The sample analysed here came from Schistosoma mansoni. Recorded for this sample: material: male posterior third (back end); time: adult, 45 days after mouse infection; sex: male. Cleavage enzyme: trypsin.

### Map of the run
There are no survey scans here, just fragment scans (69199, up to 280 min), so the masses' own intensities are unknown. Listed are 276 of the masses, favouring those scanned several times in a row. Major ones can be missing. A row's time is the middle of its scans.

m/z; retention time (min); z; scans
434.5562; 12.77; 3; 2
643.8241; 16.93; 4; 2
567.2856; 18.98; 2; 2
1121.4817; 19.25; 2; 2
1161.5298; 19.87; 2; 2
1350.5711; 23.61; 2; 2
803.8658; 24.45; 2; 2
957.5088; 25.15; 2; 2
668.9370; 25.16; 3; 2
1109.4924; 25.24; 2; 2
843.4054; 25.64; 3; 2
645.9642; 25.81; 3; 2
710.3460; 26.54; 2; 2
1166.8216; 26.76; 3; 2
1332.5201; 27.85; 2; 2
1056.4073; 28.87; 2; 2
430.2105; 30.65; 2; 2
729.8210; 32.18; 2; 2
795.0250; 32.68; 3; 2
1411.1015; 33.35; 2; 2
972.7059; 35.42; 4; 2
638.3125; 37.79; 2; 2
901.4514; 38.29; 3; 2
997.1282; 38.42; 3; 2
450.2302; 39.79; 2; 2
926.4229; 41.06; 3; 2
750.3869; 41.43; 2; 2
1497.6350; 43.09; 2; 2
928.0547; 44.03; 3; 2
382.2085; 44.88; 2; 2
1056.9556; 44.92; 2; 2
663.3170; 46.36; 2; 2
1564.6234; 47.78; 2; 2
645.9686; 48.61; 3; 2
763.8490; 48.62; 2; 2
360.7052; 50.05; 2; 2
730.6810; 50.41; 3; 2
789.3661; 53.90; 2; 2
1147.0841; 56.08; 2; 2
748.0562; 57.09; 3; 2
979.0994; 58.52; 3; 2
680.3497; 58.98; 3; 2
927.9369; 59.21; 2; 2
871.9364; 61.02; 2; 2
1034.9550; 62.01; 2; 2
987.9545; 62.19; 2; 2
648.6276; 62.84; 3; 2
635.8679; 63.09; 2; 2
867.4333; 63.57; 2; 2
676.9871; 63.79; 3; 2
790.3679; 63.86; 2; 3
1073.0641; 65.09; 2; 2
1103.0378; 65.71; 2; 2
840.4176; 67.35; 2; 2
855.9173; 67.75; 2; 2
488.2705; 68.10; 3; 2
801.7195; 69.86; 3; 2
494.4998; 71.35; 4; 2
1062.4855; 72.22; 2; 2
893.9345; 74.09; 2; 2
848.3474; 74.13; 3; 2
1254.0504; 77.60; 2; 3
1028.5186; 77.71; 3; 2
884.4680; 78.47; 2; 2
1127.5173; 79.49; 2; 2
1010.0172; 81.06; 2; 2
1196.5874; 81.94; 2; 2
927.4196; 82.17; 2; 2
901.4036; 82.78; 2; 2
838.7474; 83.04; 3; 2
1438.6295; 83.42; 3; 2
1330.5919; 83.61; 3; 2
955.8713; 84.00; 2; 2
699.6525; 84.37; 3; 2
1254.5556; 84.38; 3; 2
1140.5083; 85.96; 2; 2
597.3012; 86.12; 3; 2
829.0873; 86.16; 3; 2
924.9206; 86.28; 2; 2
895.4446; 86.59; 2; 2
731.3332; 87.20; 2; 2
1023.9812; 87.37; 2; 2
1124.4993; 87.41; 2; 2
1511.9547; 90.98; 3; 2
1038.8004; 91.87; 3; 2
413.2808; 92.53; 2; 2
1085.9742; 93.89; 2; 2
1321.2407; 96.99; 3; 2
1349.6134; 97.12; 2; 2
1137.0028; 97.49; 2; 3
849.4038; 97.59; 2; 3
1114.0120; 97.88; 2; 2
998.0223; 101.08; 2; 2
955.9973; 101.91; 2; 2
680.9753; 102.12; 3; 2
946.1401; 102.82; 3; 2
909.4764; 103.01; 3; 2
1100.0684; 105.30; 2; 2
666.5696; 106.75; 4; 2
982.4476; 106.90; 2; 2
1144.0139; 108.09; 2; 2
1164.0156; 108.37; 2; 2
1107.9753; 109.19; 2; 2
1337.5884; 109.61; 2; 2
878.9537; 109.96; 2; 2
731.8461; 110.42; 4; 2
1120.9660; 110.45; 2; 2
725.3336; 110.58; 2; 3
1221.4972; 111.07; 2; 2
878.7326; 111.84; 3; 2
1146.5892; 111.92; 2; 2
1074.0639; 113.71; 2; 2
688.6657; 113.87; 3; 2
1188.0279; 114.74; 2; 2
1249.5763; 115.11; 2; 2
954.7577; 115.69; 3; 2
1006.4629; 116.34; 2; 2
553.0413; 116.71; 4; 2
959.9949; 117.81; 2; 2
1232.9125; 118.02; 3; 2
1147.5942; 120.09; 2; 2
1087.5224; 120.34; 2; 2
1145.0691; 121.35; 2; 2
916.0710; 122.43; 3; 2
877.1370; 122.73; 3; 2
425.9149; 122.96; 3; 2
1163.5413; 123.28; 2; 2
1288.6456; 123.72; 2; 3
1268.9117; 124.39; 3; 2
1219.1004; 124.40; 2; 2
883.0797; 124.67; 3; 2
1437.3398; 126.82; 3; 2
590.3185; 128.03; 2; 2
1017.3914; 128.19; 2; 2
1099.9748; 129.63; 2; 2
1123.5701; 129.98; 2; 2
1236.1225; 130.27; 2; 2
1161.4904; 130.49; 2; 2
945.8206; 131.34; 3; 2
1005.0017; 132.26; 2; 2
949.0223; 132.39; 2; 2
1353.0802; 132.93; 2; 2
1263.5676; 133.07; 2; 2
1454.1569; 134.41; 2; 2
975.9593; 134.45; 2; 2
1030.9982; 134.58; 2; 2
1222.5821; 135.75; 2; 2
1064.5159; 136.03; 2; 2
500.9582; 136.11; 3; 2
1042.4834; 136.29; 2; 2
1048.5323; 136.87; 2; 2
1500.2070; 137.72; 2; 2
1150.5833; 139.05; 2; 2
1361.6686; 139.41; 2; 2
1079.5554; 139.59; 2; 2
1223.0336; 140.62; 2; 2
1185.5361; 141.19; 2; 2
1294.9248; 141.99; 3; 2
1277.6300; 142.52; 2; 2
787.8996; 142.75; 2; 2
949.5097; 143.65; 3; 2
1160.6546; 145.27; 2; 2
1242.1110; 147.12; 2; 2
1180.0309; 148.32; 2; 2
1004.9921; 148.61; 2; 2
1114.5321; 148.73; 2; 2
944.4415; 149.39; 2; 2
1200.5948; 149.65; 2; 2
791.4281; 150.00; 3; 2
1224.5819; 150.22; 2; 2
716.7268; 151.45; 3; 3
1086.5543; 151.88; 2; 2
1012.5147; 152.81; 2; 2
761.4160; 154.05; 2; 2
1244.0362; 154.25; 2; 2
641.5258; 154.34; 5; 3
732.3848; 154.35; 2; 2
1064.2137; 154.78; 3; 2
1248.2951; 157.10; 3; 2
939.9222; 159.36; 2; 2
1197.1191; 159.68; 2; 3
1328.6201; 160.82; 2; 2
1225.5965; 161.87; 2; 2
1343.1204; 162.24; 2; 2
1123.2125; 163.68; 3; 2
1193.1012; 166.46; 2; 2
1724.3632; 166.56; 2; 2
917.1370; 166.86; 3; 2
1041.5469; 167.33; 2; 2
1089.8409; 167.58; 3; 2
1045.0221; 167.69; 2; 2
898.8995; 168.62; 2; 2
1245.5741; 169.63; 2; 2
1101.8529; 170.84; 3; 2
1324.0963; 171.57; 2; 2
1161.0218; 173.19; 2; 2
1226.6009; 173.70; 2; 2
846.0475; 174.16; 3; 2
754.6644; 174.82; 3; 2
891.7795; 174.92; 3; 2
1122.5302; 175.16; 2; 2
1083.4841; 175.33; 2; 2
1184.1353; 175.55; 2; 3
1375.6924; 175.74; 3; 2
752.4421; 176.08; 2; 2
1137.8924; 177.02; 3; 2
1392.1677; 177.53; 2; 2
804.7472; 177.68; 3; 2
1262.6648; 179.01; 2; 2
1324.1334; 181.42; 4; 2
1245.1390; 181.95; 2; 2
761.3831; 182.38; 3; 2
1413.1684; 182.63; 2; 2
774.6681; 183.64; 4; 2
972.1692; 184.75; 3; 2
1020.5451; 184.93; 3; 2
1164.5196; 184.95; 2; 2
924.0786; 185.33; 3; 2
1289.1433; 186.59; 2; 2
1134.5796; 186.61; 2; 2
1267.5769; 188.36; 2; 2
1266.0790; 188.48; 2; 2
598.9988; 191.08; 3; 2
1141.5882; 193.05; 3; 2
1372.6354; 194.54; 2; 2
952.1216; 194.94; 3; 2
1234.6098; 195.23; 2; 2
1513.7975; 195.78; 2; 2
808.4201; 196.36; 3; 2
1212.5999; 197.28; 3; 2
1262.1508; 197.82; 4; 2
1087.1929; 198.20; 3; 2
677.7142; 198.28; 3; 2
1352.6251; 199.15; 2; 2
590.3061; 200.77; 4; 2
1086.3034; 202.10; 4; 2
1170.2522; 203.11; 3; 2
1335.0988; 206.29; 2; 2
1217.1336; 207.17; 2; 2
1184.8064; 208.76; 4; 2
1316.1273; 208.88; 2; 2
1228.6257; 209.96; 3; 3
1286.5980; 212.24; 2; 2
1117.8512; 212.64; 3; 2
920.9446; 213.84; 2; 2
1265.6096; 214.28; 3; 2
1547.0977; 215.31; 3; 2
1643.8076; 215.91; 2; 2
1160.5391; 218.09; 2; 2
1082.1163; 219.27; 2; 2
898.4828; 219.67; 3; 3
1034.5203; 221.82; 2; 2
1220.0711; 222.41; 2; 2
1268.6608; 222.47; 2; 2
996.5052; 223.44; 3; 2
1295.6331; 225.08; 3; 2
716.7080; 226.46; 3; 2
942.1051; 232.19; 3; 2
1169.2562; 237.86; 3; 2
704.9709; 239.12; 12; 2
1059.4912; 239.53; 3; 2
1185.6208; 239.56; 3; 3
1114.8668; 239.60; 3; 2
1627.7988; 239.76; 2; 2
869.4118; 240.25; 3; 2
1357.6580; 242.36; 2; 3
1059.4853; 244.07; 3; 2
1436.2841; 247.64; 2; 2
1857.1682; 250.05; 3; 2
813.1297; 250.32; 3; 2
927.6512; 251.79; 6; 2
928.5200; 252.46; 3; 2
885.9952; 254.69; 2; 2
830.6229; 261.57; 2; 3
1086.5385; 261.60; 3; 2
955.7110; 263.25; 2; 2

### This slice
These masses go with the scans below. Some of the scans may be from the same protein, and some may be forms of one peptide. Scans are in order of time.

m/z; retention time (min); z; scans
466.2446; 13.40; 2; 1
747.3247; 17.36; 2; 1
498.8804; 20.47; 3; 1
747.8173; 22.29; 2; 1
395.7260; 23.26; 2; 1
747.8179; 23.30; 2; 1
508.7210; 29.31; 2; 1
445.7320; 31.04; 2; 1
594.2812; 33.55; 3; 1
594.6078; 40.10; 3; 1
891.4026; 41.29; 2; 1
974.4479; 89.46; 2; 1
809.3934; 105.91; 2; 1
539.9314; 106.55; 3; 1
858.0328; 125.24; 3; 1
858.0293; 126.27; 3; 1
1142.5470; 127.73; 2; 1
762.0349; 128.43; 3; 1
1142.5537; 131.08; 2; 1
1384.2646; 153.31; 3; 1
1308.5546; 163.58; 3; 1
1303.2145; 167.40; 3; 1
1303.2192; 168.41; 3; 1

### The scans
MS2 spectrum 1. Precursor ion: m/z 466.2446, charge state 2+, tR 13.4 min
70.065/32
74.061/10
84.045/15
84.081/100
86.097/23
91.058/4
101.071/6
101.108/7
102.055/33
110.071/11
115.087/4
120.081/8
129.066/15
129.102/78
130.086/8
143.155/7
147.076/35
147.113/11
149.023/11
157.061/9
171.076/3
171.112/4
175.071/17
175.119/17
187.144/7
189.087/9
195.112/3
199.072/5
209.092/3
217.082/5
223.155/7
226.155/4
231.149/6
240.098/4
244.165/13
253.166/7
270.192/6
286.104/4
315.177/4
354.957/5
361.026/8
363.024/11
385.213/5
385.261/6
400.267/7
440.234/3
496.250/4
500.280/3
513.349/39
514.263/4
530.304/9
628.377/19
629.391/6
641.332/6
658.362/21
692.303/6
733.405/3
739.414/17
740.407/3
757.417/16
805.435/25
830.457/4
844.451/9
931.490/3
Peak labels: 70.07 (immonium P), 84.05 (immonium E-H2O), 84.08 (immonium K-NH3), 86.10 (immonium L/I), 101.11 (immonium K), 102.06 (immonium E), 129.10 (y1-H2O), 130.09 (y1-NH3), 147.08 (a2), 147.11 (y1), 157.06 (b2-H2O), 175.07 (b2), 226.16 (y2-H2O), 244.17 (y2), 286.10 (b3-H2O), 400.27 (y3), 513.35 (y4), 514.26 (int EDLR), 628.38 (y5), 739.41 (y6-H2O), 757.42 (y6), 844.45 (y7)
ID: SSEDLRPK
Assignment confidence: very high

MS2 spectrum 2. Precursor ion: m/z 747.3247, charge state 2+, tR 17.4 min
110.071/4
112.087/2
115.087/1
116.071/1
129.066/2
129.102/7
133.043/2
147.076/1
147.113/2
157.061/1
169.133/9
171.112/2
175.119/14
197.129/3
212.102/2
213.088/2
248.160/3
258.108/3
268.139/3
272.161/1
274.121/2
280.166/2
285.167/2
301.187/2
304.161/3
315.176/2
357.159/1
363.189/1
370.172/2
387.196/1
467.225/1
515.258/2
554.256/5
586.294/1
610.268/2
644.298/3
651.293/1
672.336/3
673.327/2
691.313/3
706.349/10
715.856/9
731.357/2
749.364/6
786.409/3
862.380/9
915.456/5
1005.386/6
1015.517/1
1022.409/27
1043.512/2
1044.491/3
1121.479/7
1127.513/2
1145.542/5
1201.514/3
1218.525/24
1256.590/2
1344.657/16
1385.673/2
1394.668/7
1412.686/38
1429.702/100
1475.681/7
Peak labels: 110.07 (immonium H), 112.09 (immonium R-NH3), 133.04 (immonium C(cam)), 147.08 (a2), 157.06 (b2-H2O), 175.12 (y1), 258.11 (b3-H2O), 304.16 (y2), 357.16 (int PVC[Carbamidomethyl]), 467.23 (y3), 554.26 (y4), 651.29 (y11-H2O++), 691.31 (y5), 862.38 (y7), 1005.39 (y8-NH3), 1022.41 (y8), 1121.48 (y9), 1201.51 (y10-NH3), 1218.53 (y10)
ID: SSTPVC[Carbamidomethyl]NGHSYER
Assignment confidence: very high

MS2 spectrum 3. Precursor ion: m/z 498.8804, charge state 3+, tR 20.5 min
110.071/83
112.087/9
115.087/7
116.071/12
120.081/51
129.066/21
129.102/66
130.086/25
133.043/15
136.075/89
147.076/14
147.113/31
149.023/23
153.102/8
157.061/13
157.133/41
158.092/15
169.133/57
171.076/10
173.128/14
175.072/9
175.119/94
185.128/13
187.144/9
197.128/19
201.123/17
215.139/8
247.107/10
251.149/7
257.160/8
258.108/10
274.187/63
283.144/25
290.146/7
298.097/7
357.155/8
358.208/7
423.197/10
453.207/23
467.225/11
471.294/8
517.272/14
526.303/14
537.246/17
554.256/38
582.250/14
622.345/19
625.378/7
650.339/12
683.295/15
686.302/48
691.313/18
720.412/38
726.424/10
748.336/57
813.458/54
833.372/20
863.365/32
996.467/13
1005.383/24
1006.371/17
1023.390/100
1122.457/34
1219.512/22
Compared with scan 2, the neutral mass is about 0.98 Da heavier. Shared peaks include that scan's y1, y3, y4 and y5. Shifted by that mass: scan 2's y7 to 863.37, y8 to 1023.39, y9 to 1122.46, y10 to 1219.51.
Peak labels: 110.07 (immonium H), 112.09 (immonium R-NH3), 133.04 (immonium C(cam)), 136.08 (immonium Y), 147.08 (a2), 157.06 (b2-H2O), 158.09 (y1-NH3), 169.13 (int PV-CO), 175.07 (b2), 175.12 (y1), 197.13 (int PV), 258.11 (b3-H2O), 467.23 (y3), 554.26 (y4), 691.31 (y5), 748.34 (y6), 863.37 (y7), 1005.38 (y8-H2O), 1006.37 (y8-NH3), 1023.39 (y8), 1122.46 (y9), 1219.51 (y10)
ID: SSTPVC[Carbamidomethyl]N[Deamidated]GHSYER
Assignment confidence: very high

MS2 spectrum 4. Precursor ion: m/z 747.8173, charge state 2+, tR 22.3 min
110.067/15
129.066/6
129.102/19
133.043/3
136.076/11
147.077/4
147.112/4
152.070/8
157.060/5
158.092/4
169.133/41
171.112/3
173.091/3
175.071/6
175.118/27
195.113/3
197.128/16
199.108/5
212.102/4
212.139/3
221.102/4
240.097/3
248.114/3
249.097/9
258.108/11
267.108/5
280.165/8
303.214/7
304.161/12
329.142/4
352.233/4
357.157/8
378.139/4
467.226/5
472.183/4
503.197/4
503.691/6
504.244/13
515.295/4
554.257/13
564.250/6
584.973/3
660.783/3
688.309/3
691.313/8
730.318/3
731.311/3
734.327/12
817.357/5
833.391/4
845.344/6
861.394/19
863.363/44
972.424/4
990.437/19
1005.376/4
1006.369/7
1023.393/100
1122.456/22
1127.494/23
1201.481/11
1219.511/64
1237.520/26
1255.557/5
Same neutral mass as scan 3, in a different charge state, but 2 min later. The peaks in common include that scan's y1, y3, y4, y5, y7, y8, y9 and y10.
Peak labels: 133.04 (immonium C(cam)), 136.08 (immonium Y), 147.08 (a2), 157.06 (b2-H2O), 158.09 (y1-NH3), 169.13 (int PV-CO), 171.11 (int TP-CO), 175.07 (b2), 175.12 (y1), 197.13 (int PV), 199.11 (int TP), 258.11 (b3-H2O), 304.16 (y2), 357.16 (int PVC[Carbamidomethyl]), 467.23 (y3), 472.18 (int PVC[Carbamidomethyl]N[Deamidated]), 503.20 (y8-H2O++), 503.69 (y8-NH3++), 554.26 (y4), 660.78 (y11++), 691.31 (y5), 730.32 (y6-H2O), 731.31 (y6-NH3), 845.34 (y7-H2O), 863.36 (y7), 1005.38 (y8-H2O), 1006.37 (y8-NH3), 1023.39 (y8), 1122.46 (y9), 1219.51 (y10)
ID: SSTPVC[Carbamidomethyl]N[Deamidated]GHSYER
Assignment confidence: very high

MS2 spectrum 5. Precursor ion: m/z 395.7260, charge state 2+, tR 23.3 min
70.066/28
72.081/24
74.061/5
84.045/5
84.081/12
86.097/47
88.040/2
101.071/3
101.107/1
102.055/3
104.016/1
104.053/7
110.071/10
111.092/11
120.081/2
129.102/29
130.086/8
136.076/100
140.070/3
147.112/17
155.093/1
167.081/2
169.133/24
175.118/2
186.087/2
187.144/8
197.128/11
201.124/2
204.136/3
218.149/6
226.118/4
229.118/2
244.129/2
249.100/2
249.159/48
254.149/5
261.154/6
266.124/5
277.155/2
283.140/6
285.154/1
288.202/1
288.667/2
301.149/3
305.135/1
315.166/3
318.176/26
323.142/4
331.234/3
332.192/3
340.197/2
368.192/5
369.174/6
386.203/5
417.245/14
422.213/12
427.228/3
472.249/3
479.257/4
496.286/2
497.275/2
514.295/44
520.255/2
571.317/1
Peak labels: 70.07 (immonium P), 72.08 (immonium V), 84.08 (immonium K-NH3), 86.10 (immonium L/I), 101.11 (immonium K), 129.10 (y1-H2O), 130.09 (y1-NH3), 136.08 (immonium Y), 147.11 (y1), 169.13 (int PV-CO), 197.13 (int PV), 244.13 (y2-NH3), 249.16 (a2), 254.15 (int PVG), 261.15 (y2), 277.16 (b2), 301.15 (y3-NH3), 318.18 (y3), 368.19 (int PVGN), 417.25 (y4), 497.28 (y5-NH3), 514.30 (y5)
ID: YLPVGNK
Assignment confidence: very high

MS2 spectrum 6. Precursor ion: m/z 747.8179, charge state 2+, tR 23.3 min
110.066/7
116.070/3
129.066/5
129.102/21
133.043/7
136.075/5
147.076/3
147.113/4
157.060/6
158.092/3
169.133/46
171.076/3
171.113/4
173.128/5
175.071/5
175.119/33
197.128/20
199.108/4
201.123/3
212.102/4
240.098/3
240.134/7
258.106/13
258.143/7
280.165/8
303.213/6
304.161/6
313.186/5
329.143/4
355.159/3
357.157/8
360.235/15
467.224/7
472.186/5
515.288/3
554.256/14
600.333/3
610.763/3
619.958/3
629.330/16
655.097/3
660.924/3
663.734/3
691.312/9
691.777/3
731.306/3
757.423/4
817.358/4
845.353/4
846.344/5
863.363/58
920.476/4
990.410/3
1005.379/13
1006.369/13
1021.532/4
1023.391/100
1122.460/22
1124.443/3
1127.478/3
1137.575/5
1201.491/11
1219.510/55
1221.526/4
Same precursor as scan 4. Recurring here: scan 4's y2, y3, y4, y5, y7, y8, y9 and y10.
Peak labels: 133.04 (immonium C(cam)), 136.08 (immonium Y), 147.08 (a2), 157.06 (b2-H2O), 158.09 (y1-NH3), 169.13 (int PV-CO), 171.11 (int TP-CO), 175.07 (b2), 175.12 (y1), 197.13 (int PV), 199.11 (int TP), 258.11 (b3-H2O), 304.16 (y2), 355.16 (b4-H2O), 357.16 (int PVC[Carbamidomethyl]), 467.22 (y3), 472.19 (int PVC[Carbamidomethyl]N[Deamidated]), 554.26 (y4), 691.31 (y5), 731.31 (y6-NH3), 845.35 (y7-H2O), 846.34 (y7-NH3), 863.36 (y7), 1005.38 (y8-H2O), 1006.37 (y8-NH3), 1023.39 (y8), 1122.46 (y9), 1219.51 (y10)
ID: SSTPVC[Carbamidomethyl]N[Deamidated]GHSYER
Assignment confidence: high

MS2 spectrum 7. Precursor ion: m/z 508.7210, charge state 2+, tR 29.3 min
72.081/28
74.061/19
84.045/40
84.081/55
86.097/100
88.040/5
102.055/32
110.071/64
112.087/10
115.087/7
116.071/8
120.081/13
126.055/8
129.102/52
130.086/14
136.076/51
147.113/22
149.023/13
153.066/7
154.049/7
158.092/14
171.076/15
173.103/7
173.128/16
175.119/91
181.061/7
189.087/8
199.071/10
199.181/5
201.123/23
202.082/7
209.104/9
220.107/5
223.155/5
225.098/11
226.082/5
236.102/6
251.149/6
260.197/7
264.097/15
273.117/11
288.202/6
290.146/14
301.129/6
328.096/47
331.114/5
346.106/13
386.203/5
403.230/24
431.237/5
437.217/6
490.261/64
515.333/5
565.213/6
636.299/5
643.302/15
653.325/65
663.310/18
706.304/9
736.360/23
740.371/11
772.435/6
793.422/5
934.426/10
Peak labels: 84.05 (immonium E-H2O), 86.10 (immonium L/I), 88.04 (immonium D), 102.06 (a1), 112.09 (immonium R-NH3), 136.08 (immonium Y), 158.09 (y1-NH3), 173.13 (int SL-CO), 175.12 (y1), 189.09 (a2), 199.07 (b2-H2O), 201.12 (int SL), 273.12 (y2-NH3), 290.15 (y2), 346.11 (b3-H2O), 386.20 (y3-NH3), 403.23 (y3), 490.26 (y4), 636.30 (y5-NH3), 653.33 (y5), 736.36 (y6-CH4SO)
ID: ESM[Oxidation]YSLDR
Assignment confidence: very high

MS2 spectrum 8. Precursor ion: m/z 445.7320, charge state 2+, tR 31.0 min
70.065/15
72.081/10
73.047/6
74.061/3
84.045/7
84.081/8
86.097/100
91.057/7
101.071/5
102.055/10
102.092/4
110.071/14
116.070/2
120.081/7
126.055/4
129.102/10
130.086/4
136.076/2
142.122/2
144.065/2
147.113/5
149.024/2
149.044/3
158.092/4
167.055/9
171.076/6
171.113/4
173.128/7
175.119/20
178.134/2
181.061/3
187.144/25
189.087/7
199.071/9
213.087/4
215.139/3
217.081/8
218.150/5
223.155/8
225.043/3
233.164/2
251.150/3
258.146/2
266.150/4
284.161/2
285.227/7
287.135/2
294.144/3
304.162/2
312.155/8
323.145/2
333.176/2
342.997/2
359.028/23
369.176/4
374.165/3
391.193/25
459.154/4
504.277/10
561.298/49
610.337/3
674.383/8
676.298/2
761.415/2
Peak labels: 84.05 (immonium E-H2O), 86.10 (immonium L/I), 102.06 (a1), 158.09 (y1-NH3), 171.11 (int LG), 175.12 (y1), 189.09 (a2), 199.07 (b2-H2O), 217.08 (b2), 258.15 (int SLG), 287.14 (y2-NH3), 304.16 (y2), 312.16 (b3-H2O), 369.18 (b4-H2O), 374.17 (y3-NH3), 391.19 (y3), 504.28 (y4), 561.30 (y5), 674.38 (y6), 761.42 (y7)
ID: ESLGLSER
Assignment confidence: very high

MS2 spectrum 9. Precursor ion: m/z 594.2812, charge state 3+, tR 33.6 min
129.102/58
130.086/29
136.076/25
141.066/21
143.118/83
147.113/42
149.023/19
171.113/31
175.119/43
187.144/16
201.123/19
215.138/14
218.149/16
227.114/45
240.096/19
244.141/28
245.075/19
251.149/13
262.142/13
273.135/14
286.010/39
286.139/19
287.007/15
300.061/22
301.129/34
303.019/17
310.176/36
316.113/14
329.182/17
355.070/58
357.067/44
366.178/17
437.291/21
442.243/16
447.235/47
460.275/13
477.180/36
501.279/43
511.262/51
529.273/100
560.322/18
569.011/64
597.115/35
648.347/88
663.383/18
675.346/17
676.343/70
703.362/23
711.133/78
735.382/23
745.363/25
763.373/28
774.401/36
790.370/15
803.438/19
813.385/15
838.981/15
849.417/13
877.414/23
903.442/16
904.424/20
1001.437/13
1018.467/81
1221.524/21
Peak labels: 129.10 (y1-H2O), 130.09 (y1-NH3), 136.08 (immonium Y), 147.11 (y1), 227.11 (b2-NH3), 244.14 (b2), 286.14 (int PTS), 310.18 (y2), 366.18 (int DIH), 442.24 (b4), 447.24 (y3), 501.28 (a5), 511.26 (b5-H2O), 529.27 (b5), 560.32 (y4), 648.35 (a6), 675.35 (y5), 676.34 (b6), 735.38 (a7), 745.36 (b7-H2O), 763.37 (b7), 790.37 (y6), 849.42 (a8), 877.41 (b8), 904.42 (y7), 1001.44 (y8-NH3), 1018.47 (y8), 1221.52 (b11)
ID: SRPTSFSNNDDIHYK
Assignment confidence: very high

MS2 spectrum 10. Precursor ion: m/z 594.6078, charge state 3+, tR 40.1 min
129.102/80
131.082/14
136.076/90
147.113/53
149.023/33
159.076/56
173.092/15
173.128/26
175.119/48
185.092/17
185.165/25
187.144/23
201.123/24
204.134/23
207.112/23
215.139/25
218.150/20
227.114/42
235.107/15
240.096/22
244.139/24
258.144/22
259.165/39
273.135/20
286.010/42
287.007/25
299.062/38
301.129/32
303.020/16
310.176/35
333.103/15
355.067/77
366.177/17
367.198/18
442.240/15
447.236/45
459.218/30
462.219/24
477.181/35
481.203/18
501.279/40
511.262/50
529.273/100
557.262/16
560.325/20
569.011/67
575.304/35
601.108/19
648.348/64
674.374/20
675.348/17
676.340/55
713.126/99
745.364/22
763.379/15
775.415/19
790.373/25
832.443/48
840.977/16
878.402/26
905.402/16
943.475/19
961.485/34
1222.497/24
Relative to scan 9, the neutral mass is about 0.98 Da heavier. Shared peaks include that scan's b6, b7, y1, y2, y3, y4, y5 and y6. Shifted by that mass: scan 9's b11 to 1222.50, y7 to 905.40.
Peak labels: 129.10 (y1-H2O), 136.08 (immonium Y), 147.11 (y1), 227.11 (b2-NH3), 244.14 (b2), 310.18 (y2), 366.18 (int DIH), 442.24 (b4), 447.24 (y3), 481.20 (int DDIH), 501.28 (a5), 511.26 (b5-H2O), 529.27 (b5), 560.33 (y4), 648.35 (a6), 675.35 (y5), 676.34 (b6), 745.36 (b7-H2O), 763.38 (b7), 790.37 (y6), 905.40 (y7), 1222.50 (b11)
ID: SRPTSFSNN[Deamidated]DDIHYK
Assignment confidence: moderate
Close rivals: SRPTSFSN[Deamidated]NDDIHYK - very low
The peaks do not settle the modification site.

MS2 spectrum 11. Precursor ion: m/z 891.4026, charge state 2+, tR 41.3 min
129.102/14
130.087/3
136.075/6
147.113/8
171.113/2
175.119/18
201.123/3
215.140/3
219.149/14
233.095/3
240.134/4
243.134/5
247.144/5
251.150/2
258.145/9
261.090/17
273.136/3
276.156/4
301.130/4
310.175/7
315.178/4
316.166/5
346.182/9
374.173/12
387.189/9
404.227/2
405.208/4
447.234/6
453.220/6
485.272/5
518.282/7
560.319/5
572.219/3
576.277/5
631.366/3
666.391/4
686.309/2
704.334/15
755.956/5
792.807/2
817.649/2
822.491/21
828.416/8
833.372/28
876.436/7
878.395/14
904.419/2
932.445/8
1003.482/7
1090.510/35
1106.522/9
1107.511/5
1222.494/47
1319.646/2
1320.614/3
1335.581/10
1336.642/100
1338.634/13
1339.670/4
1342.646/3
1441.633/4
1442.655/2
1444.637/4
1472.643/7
Compared with scan 9, this peptide measures about 0.97 Da heavier. Shared peaks include scan 9's y1, y2, y3, y4 and y7. Moved by the same mass: that scan's b8 to 878.40, b11 to 1222.49.
Peak labels: 129.10 (y1-H2O), 130.09 (y1-NH3), 136.08 (immonium Y), 147.11 (y1), 310.18 (y2), 447.23 (y3), 560.32 (y4), 878.40 (b8), 904.42 (y7), 1222.49 (b11), 1335.58 (b12), 1441.63 (y12), 1444.64 (a13), 1472.64 (b13)
ID: SRPTSFSN[Deamidated]NDDIHYK
Assignment confidence: moderate

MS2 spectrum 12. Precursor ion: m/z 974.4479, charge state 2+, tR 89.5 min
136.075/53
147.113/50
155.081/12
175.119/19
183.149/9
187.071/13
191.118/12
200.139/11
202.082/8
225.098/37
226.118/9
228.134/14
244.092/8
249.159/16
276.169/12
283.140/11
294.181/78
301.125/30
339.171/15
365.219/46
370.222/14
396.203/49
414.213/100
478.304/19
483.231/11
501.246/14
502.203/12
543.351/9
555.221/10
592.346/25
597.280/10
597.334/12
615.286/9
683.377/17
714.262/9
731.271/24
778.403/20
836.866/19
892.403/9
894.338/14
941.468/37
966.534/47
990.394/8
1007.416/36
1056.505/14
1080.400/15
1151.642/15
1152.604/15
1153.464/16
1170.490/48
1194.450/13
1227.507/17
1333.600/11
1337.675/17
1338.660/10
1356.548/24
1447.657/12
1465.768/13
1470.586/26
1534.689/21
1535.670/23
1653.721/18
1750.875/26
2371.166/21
Peak labels: 136.08 (immonium Y), 147.11 (y1), 187.07 (int GE), 200.14 (int NL-CO), 202.08 (int SN), 225.10 (int HS), 228.13 (int NL), 244.09 (int EN), 249.16 (a2), 276.17 (y2-H2O), 294.18 (y2), 365.22 (y3), 396.20 (b3-H2O), 414.21 (b3), 478.30 (y4), 483.23 (b4-H2O), 501.25 (b4), 502.20 (int YHSN), 592.35 (y5), 597.28 (b5-H2O), 615.29 (b5), 778.40 (y7), 892.40 (b7), 941.47 (y8), 990.39 (b8-NH3), 1007.42 (b8), 1056.51 (y9), 1153.46 (b9-NH3), 1170.49 (b9), 1227.51 (b10), 1333.60 (y11), 1356.55 (b11), 1447.66 (y12), 1470.59 (b12), 1534.69 (y13), 1653.72 (y14-H2O)
ID: LYHSNYNDYGENLAFK
Assignment confidence: very high

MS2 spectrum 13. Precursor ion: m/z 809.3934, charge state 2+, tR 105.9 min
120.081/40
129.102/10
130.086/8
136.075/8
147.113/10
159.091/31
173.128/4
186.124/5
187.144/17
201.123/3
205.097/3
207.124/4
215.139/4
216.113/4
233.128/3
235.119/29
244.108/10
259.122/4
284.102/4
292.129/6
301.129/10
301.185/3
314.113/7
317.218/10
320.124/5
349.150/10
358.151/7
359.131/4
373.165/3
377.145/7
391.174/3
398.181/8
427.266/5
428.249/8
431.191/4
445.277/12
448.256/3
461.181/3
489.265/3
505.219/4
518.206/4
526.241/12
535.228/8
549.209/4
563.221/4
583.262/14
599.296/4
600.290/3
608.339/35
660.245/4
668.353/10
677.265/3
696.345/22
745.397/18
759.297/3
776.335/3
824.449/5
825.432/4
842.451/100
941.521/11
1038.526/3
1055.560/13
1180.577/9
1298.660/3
Peak labels: 120.08 (immonium F), 129.10 (y1-H2O), 130.09 (y1-NH3), 136.08 (immonium Y), 147.11 (y1), 159.09 (immonium W), 205.10 (int FG), 207.12 (int PH-CO), 216.11 (int GW-CO), 235.12 (int PH), 244.11 (int GW), 292.13 (a3), 301.13 (int WN), 317.22 (y3), 320.12 (b3), 349.15 (a4), 358.15 (int GWN), 359.13 (b4-H2O), 377.15 (b4), 391.17 (int FGW), 398.18 (int PHY), 427.27 (y4-H2O), 428.25 (y4-NH3), 445.28 (y4), 505.22 (int FGWN), 526.24 (int PHYQ), 535.23 (a5), 563.22 (b5), 583.26 (int PHYQG), 608.34 (y5), 660.25 (b6-NH3), 677.27 (b6), 696.35 (int PHYQGI), 745.40 (y6), 776.34 (b7), 842.45 (y7), 941.52 (y8), 1038.53 (y9-NH3), 1055.56 (y9), 1298.66 (y11)
ID: GDFGWNVPHYQGIK
Assignment confidence: very high

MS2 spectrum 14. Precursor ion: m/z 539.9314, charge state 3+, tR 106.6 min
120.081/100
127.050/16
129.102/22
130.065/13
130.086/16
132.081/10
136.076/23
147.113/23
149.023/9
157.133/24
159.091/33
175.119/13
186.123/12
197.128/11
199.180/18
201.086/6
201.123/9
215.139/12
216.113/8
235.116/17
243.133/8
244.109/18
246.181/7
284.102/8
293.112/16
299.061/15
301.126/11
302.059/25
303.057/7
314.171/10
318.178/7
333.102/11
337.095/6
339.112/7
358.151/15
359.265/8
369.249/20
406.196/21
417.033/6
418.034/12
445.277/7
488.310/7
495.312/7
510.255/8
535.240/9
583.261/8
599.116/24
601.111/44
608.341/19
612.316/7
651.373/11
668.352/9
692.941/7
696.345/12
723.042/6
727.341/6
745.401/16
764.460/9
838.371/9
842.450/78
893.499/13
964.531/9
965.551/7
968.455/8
The same neutral mass as scan 13, at another charge. Recurring here: scan 13's y1, y4, y5, y6 and y7.
Peak labels: 120.08 (immonium F), 129.10 (y1-H2O), 130.09 (y1-NH3), 136.08 (immonium Y), 147.11 (y1), 159.09 (immonium W), 358.15 (int GWN), 445.28 (y4), 583.26 (int PHYQG), 608.34 (y5), 696.35 (int PHYQGI), 727.34 (b13-H2O++), 745.40 (y6), 842.45 (y7)
ID: GDFGWNVPHYQGIK
Assignment confidence: high
Probably co-isolated: IAELYELVK (2+), giving 246.18 (y2), 314.17 (b3), 359.27 (y3), 488.31 (y4), 651.37 (y5), 764.46 (y6), 893.50 (y7), 964.53 (y8)

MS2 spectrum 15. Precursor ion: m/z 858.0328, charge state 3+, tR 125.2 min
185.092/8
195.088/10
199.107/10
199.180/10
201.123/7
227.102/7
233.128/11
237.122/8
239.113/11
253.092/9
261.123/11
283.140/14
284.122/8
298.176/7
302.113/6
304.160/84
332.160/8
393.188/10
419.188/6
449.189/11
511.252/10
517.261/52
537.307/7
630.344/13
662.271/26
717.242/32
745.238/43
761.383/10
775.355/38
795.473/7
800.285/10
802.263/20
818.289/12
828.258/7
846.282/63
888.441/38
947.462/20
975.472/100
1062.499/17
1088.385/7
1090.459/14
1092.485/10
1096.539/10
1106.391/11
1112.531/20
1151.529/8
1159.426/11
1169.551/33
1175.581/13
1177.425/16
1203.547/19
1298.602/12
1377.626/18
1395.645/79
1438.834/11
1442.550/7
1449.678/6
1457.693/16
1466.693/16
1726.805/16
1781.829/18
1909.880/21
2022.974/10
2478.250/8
Peak labels: 195.09 (int GH), 199.11 (int TP), 201.12 (int SL), 227.10 (int PE), 233.13 (int PY-CO), 239.11 (int HT), 253.09 (int DH), 261.12 (int PY), 284.12 (int PEG), 302.11 (int WD), 304.16 (y2), 332.16 (int PYA), 419.19 (y3), 662.27 (y5), 717.24 (a5), 745.24 (b5), 775.36 (y6), 818.29 (a6), 846.28 (b6), 888.44 (y7), 975.47 (y8), 1088.39 (b8-H2O), 1106.39 (b8), 1112.53 (y9), 1159.43 (b9-H2O), 1169.55 (y10), 1298.60 (y11), 1377.63 (y12-H2O), 1395.65 (y12), 1442.55 (b12-H2O), 1466.69 (y13), 1726.81 (y15)
ID: C[Pyro-carbamidomethyl]YWDHTPYAPEGHSLINEDER
Assignment confidence: moderate

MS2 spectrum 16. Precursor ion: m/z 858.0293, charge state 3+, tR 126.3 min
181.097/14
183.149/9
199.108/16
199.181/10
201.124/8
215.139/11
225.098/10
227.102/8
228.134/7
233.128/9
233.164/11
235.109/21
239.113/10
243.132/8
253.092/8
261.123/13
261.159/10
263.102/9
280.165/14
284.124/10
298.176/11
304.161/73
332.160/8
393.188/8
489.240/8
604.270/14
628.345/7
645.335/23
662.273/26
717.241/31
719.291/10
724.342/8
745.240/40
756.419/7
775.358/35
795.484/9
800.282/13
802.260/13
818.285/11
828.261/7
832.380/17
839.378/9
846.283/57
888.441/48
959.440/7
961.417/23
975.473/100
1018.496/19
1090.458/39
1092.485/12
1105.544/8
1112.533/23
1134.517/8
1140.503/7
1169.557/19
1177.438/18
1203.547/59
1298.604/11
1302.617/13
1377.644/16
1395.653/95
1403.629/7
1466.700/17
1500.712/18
Peak labels: 181.10 (int TP-H2O), 199.11 (int TP), 201.12 (int SL), 225.10 (int HS), 227.10 (int PE), 228.13 (int IN), 233.13 (int PY-CO), 235.11 (int YA), 239.11 (int HT), 253.09 (int DH), 261.12 (int PY), 284.12 (int PEG), 304.16 (y2), 332.16 (int PYA), 662.27 (y5), 717.24 (a5), 745.24 (b5), 775.36 (y6), 846.28 (b6), 888.44 (y7), 975.47 (y8), 1112.53 (y9), 1169.56 (y10), 1177.44 (b9), 1298.60 (y11), 1377.64 (y12-H2O), 1395.65 (y12), 1466.70 (y13)
ID: C[Pyro-carbamidomethyl]YWDHTPYAPEGHSLINEDER
Assignment confidence: moderate

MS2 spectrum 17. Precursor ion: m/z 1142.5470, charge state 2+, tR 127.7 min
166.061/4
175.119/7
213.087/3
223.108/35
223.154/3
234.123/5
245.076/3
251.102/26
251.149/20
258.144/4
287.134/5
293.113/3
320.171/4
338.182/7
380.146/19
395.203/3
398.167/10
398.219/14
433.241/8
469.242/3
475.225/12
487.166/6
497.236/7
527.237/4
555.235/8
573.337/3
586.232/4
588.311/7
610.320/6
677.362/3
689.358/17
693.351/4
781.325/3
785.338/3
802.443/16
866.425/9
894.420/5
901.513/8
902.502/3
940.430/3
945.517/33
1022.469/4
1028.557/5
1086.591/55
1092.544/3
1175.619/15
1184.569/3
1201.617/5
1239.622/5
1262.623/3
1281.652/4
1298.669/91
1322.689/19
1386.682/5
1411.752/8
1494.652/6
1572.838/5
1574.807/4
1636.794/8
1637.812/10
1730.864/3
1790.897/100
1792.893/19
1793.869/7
Peak labels: 258.14 (y2-NH3), 320.17 (b3-H2O), 338.18 (b3), 395.20 (b4), 433.24 (y4), 527.24 (a5), 555.24 (b5), 677.36 (y6), 781.33 (b7), 894.42 (b8), 1022.47 (b9), 1262.62 (y11), 1494.65 (b13)
ID: SLHGC[Carbamidomethyl]PELQLDEDLMISAQK
Assignment confidence: high

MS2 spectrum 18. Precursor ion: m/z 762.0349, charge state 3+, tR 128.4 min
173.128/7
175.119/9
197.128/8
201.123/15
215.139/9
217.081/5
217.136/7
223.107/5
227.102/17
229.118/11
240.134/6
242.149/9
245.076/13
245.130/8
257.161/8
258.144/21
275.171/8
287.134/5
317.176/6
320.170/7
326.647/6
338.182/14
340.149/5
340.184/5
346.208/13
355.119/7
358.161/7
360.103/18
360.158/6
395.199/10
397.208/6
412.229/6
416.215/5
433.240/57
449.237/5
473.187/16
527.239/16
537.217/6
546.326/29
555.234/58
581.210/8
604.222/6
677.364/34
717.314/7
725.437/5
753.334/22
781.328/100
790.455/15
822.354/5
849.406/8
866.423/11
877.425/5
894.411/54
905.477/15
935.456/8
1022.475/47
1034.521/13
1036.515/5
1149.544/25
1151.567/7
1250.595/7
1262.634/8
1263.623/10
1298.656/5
The same neutral mass as scan 17, in a different charge state. Recurring here: that scan's b4, b5, b7, b8, b9, y4, y6 and y11.
Peak labels: 173.13 (a2), 201.12 (b2), 217.08 (int DE-CO), 217.14 (int LM-CO), 227.10 (int PE), 229.12 (int LD), 242.15 (int LQ), 245.08 (int DE), 245.13 (int LM), 257.16 (y2-H2O), 258.14 (y2-NH3), 275.17 (y2), 287.13 (int SAQ), 320.17 (b3-H2O), 326.65 (b6++), 338.18 (b3), 340.15 (int LDE-H2O), 340.18 (int PEL), 346.21 (y3), 355.12 (int HGC[Carbamidomethyl]), 358.16 (int LDE), 360.10 (int DED), 360.16 (int DLM), 395.20 (b4), 416.22 (y4-NH3), 433.24 (y4), 473.19 (int LDED), 527.24 (a5), 537.22 (b5-H2O), 546.33 (y5), 555.23 (b5), 677.36 (y6), 753.33 (a7), 781.33 (b7), 790.46 (y7), 866.42 (a8), 894.41 (b8), 905.48 (y8), 1022.48 (b9), 1034.52 (y9), 1149.54 (y10), 1250.60 (b11), 1262.63 (y11)
ID: SLHGC[Carbamidomethyl]PELQLDEDLMISAQK
Assignment confidence: very high

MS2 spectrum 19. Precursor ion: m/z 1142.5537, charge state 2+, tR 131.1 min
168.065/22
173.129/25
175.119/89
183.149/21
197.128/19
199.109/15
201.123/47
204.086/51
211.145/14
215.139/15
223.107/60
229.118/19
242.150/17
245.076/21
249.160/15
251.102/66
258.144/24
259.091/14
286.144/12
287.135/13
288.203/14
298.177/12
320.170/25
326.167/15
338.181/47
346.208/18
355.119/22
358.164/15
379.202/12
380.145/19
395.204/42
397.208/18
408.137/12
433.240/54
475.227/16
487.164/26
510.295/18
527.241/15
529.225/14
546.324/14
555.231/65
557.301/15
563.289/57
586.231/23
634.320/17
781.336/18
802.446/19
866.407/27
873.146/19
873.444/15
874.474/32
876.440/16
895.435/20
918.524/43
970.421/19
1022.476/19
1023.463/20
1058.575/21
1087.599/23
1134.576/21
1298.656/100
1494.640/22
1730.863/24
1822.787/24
The same neutral mass as scan 18, in a different charge state, but 3 min later. Shared peaks include that scan's b3, b4, b5, b7, b9, y3, y4 and y5.
Peak labels: 173.13 (a2), 201.12 (b2), 258.14 (y2-NH3), 287.14 (int SAQ), 320.17 (b3-H2O), 338.18 (b3), 346.21 (y3), 355.12 (int HGC[Carbamidomethyl]), 395.20 (b4), 433.24 (y4), 527.24 (a5), 546.32 (y5), 555.23 (b5), 781.34 (b7), 1022.48 (b9), 1494.64 (b13)
ID: SLHGC[Carbamidomethyl]PELQLDEDLMISAQK
Assignment confidence: very high

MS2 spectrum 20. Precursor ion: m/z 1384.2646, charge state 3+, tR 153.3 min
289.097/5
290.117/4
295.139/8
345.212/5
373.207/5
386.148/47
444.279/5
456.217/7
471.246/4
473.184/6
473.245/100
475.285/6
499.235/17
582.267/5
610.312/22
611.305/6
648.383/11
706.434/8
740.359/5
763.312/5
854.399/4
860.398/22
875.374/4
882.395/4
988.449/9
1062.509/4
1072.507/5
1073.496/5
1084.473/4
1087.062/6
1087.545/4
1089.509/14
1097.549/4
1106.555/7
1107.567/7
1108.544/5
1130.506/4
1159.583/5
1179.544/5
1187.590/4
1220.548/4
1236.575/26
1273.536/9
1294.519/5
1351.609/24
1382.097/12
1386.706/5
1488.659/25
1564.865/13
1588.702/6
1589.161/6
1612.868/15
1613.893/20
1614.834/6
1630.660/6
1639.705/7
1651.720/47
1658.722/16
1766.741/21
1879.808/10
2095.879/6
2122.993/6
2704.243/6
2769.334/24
Peak labels: 289.10 (int C[Carbamidomethyl]Q), 290.12 (b3), 386.15 (int PC[Carbamidomethyl]Q), 456.22 (y4-NH3), 473.25 (y4), 499.24 (int PC[Carbamidomethyl]QI), 610.31 (y5), 860.40 (y7), 875.37 (b8), 988.45 (y8), 1089.51 (y9), 1236.58 (y10), 1273.54 (y20++), 1351.61 (y11), 1488.66 (y12), 1651.72 (y13), 1766.74 (y14), 1879.81 (y15), 2095.88 (y17)
ID: MSASPC[Carbamidomethyl]QITGEEVSQTWYSEIDYHDFTQSYHPNSR
Assignment confidence: high

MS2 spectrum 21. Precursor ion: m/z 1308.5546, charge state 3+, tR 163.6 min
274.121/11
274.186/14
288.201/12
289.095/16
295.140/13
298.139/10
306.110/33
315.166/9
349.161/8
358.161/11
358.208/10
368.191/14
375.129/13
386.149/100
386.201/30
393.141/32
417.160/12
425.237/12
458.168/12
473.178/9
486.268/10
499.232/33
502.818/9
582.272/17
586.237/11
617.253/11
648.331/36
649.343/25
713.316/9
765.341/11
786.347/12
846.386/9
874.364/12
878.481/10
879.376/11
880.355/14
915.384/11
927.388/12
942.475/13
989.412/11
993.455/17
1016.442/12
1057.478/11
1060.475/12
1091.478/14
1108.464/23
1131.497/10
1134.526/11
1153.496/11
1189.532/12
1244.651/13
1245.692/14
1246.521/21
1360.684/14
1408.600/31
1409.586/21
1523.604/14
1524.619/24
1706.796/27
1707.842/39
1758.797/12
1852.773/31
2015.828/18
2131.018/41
Peak labels: 306.11 (b3), 315.17 (int VSQ), 349.16 (y3-H2O), 358.16 (int EEV), 375.13 (b4-H2O), 386.15 (int PC[Carbamidomethyl]Q), 393.14 (b4), 417.16 (int TGEE), 473.18 (int SPC[Carbamidomethyl]Q), 499.23 (int PC[Carbamidomethyl]QI), 874.36 (y14-H2O++), 993.46 (y8), 1108.46 (y9), 1408.60 (y11), 1523.60 (y12), 1524.62 (y12 iso1), 1852.77 (y15), 2015.83 (y16)
ID: M[Oxidation]SASPC[Carbamidomethyl]QITGEEVSQTWYSEIDYHDFTQSYHPN
Assignment confidence: high

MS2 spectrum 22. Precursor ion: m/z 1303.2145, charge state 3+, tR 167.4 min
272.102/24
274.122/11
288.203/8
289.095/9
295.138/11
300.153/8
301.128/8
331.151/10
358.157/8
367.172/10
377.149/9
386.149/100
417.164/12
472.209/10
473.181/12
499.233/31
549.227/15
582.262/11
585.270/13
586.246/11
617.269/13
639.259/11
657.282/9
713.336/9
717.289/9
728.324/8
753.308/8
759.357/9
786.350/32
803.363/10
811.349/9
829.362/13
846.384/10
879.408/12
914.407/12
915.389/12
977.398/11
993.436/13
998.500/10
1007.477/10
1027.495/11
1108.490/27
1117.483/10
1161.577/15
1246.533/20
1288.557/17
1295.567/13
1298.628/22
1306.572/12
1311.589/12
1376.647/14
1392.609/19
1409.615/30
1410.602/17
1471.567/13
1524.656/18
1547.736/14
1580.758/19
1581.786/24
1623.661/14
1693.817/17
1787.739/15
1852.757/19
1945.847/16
Relative to scan 20, this peptide measures about 243.15 Da lighter. Shifted by that mass: that scan's y5 to 367.17 (y3 here), y10 to 993.44 (y8 here), y17 to 1852.76 (y15 here).
Peak labels: 272.10 (b3-H2O), 367.17 (y3), 377.15 (b4), 617.27 (y5), 753.31 (y12-H2O++), 829.36 (y7-NH3), 846.38 (y7), 993.44 (y8), 1108.49 (y9), 1852.76 (y15)
ID: MSASPC[Carbamidomethyl]QITGEEVSQTWYSEIDYHDFTQSYHPN
Assignment confidence: low

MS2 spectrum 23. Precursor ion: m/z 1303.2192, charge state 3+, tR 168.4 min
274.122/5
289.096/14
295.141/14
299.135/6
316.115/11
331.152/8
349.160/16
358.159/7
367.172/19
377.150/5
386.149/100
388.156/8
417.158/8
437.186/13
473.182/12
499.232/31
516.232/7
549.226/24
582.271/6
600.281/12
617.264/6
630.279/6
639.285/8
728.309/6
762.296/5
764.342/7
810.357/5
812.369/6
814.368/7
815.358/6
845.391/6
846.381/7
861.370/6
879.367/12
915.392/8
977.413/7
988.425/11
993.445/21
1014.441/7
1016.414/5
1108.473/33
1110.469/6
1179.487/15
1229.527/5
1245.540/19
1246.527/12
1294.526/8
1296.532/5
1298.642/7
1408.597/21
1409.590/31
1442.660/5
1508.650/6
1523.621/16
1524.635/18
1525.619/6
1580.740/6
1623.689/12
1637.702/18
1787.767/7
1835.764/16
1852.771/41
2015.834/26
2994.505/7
Against scan 21, the neutral mass is about 16.01 Da lighter. The peaks in common include scan 21's y8, y9, y11, y12, y15 and y16.
Peak labels: 316.12 (int GEE), 349.16 (y3-H2O), 358.16 (int EEV), 367.17 (y3), 377.15 (b4), 386.15 (int PC[Carbamidomethyl]Q), 437.19 (int WYS), 473.18 (int SPC[Carbamidomethyl]Q), 499.23 (int PC[Carbamidomethyl]QI), 600.28 (int PC[Carbamidomethyl]QIT), 617.26 (y5), 728.31 (y6-NH3), 762.30 (b7), 810.36 (y13-NH3++), 846.38 (y7), 993.45 (y8), 1016.41 (b10-NH3), 1108.47 (y9), 1245.54 (y10), 1408.60 (y11), 1409.59 (y11 iso1), 1508.65 (y25-NH3++), 1523.62 (y12), 1524.64 (y12 iso1), 1637.70 (y27++), 1835.76 (y15-NH3), 1852.77 (y15), 2015.83 (y16)
ID: MSASPC[Carbamidomethyl]QITGEEVSQTWYSEIDYHDFTQSYHPN
Assignment confidence: high

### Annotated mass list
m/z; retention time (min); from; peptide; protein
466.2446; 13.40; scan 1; SSEDLRPK; Sm-VAL 6
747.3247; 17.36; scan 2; SSTPVC[Carbamidomethyl]NGHSYER; Sm-VAL 6
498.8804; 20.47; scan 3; SSTPVC[Carbamidomethyl]N[Deamidated]GHSYER; Sm-VAL 6
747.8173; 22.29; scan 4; SSTPVC[Carbamidomethyl]N[Deamidated]GHSYER; Sm-VAL 6
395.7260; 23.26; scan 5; YLPVGNK; Sm-VAL 6
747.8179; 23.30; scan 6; SSTPVC[Carbamidomethyl]N[Deamidated]GHSYER; Sm-VAL 6
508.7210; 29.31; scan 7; ESM[Oxidation]YSLDR; Sm-VAL 6
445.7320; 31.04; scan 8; ESLGLSER; Sm-VAL 6
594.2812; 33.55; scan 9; SRPTSFSNNDDIHYK; Sm-VAL 6
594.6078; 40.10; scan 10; SRPTSFSNN[Deamidated]DDIHYK (site uncertain); Sm-VAL 6
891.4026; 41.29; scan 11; SRPTSFSN[Deamidated]NDDIHYK (uncertain); Sm-VAL 6, if the peptide is right
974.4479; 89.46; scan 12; LYHSNYNDYGENLAFK; Sm-VAL 6
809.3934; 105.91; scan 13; GDFGWNVPHYQGIK; Sm-VAL 6
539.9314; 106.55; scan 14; GDFGWNVPHYQGIK; Sm-VAL 6
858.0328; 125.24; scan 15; C[Pyro-carbamidomethyl]YWDHTPYAPEGHSLINEDER (uncertain); Sm-VAL 6, if the peptide is right
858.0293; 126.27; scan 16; C[Pyro-carbamidomethyl]YWDHTPYAPEGHSLINEDER (uncertain); Sm-VAL 6, if the peptide is right
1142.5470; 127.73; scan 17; SLHGC[Carbamidomethyl]PELQLDEDLMISAQK; Sm-VAL 6
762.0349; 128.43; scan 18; SLHGC[Carbamidomethyl]PELQLDEDLMISAQK; Sm-VAL 6
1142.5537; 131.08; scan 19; SLHGC[Carbamidomethyl]PELQLDEDLMISAQK; Sm-VAL 6
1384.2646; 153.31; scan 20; MSASPC[Carbamidomethyl]QITGEEVSQTWYSEIDYHDFTQSYHPNSR; Sm-VAL 6
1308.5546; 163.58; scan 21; M[Oxidation]SASPC[Carbamidomethyl]QITGEEVSQTWYSEIDYHDFTQSYHPN; Sm-VAL 6
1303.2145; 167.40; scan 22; MSASPC[Carbamidomethyl]QITGEEVSQTWYSEIDYHDFTQSYHPN (uncertain); Sm-VAL 6, if the peptide is right
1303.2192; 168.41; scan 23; MSASPC[Carbamidomethyl]QITGEEVSQTWYSEIDYHDFTQSYHPN; Sm-VAL 6

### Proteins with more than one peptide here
- Scans 1, 2, 3, 4, 5, 6, 7, 8, 9, 10, 12, 13, 14, 17, 18, 19, 20, 21 and 23: 11 peptides of Venom allergen-like protein 6 (Sm-VAL 6, Q1XAN2). These scans cover residues 19-38, 49-99, 131-151, 182-189, 202-209, 246-260, 266-273 and 339-351 of its 434 residues. Scans 11, 15, 16 and 22 may belong here too.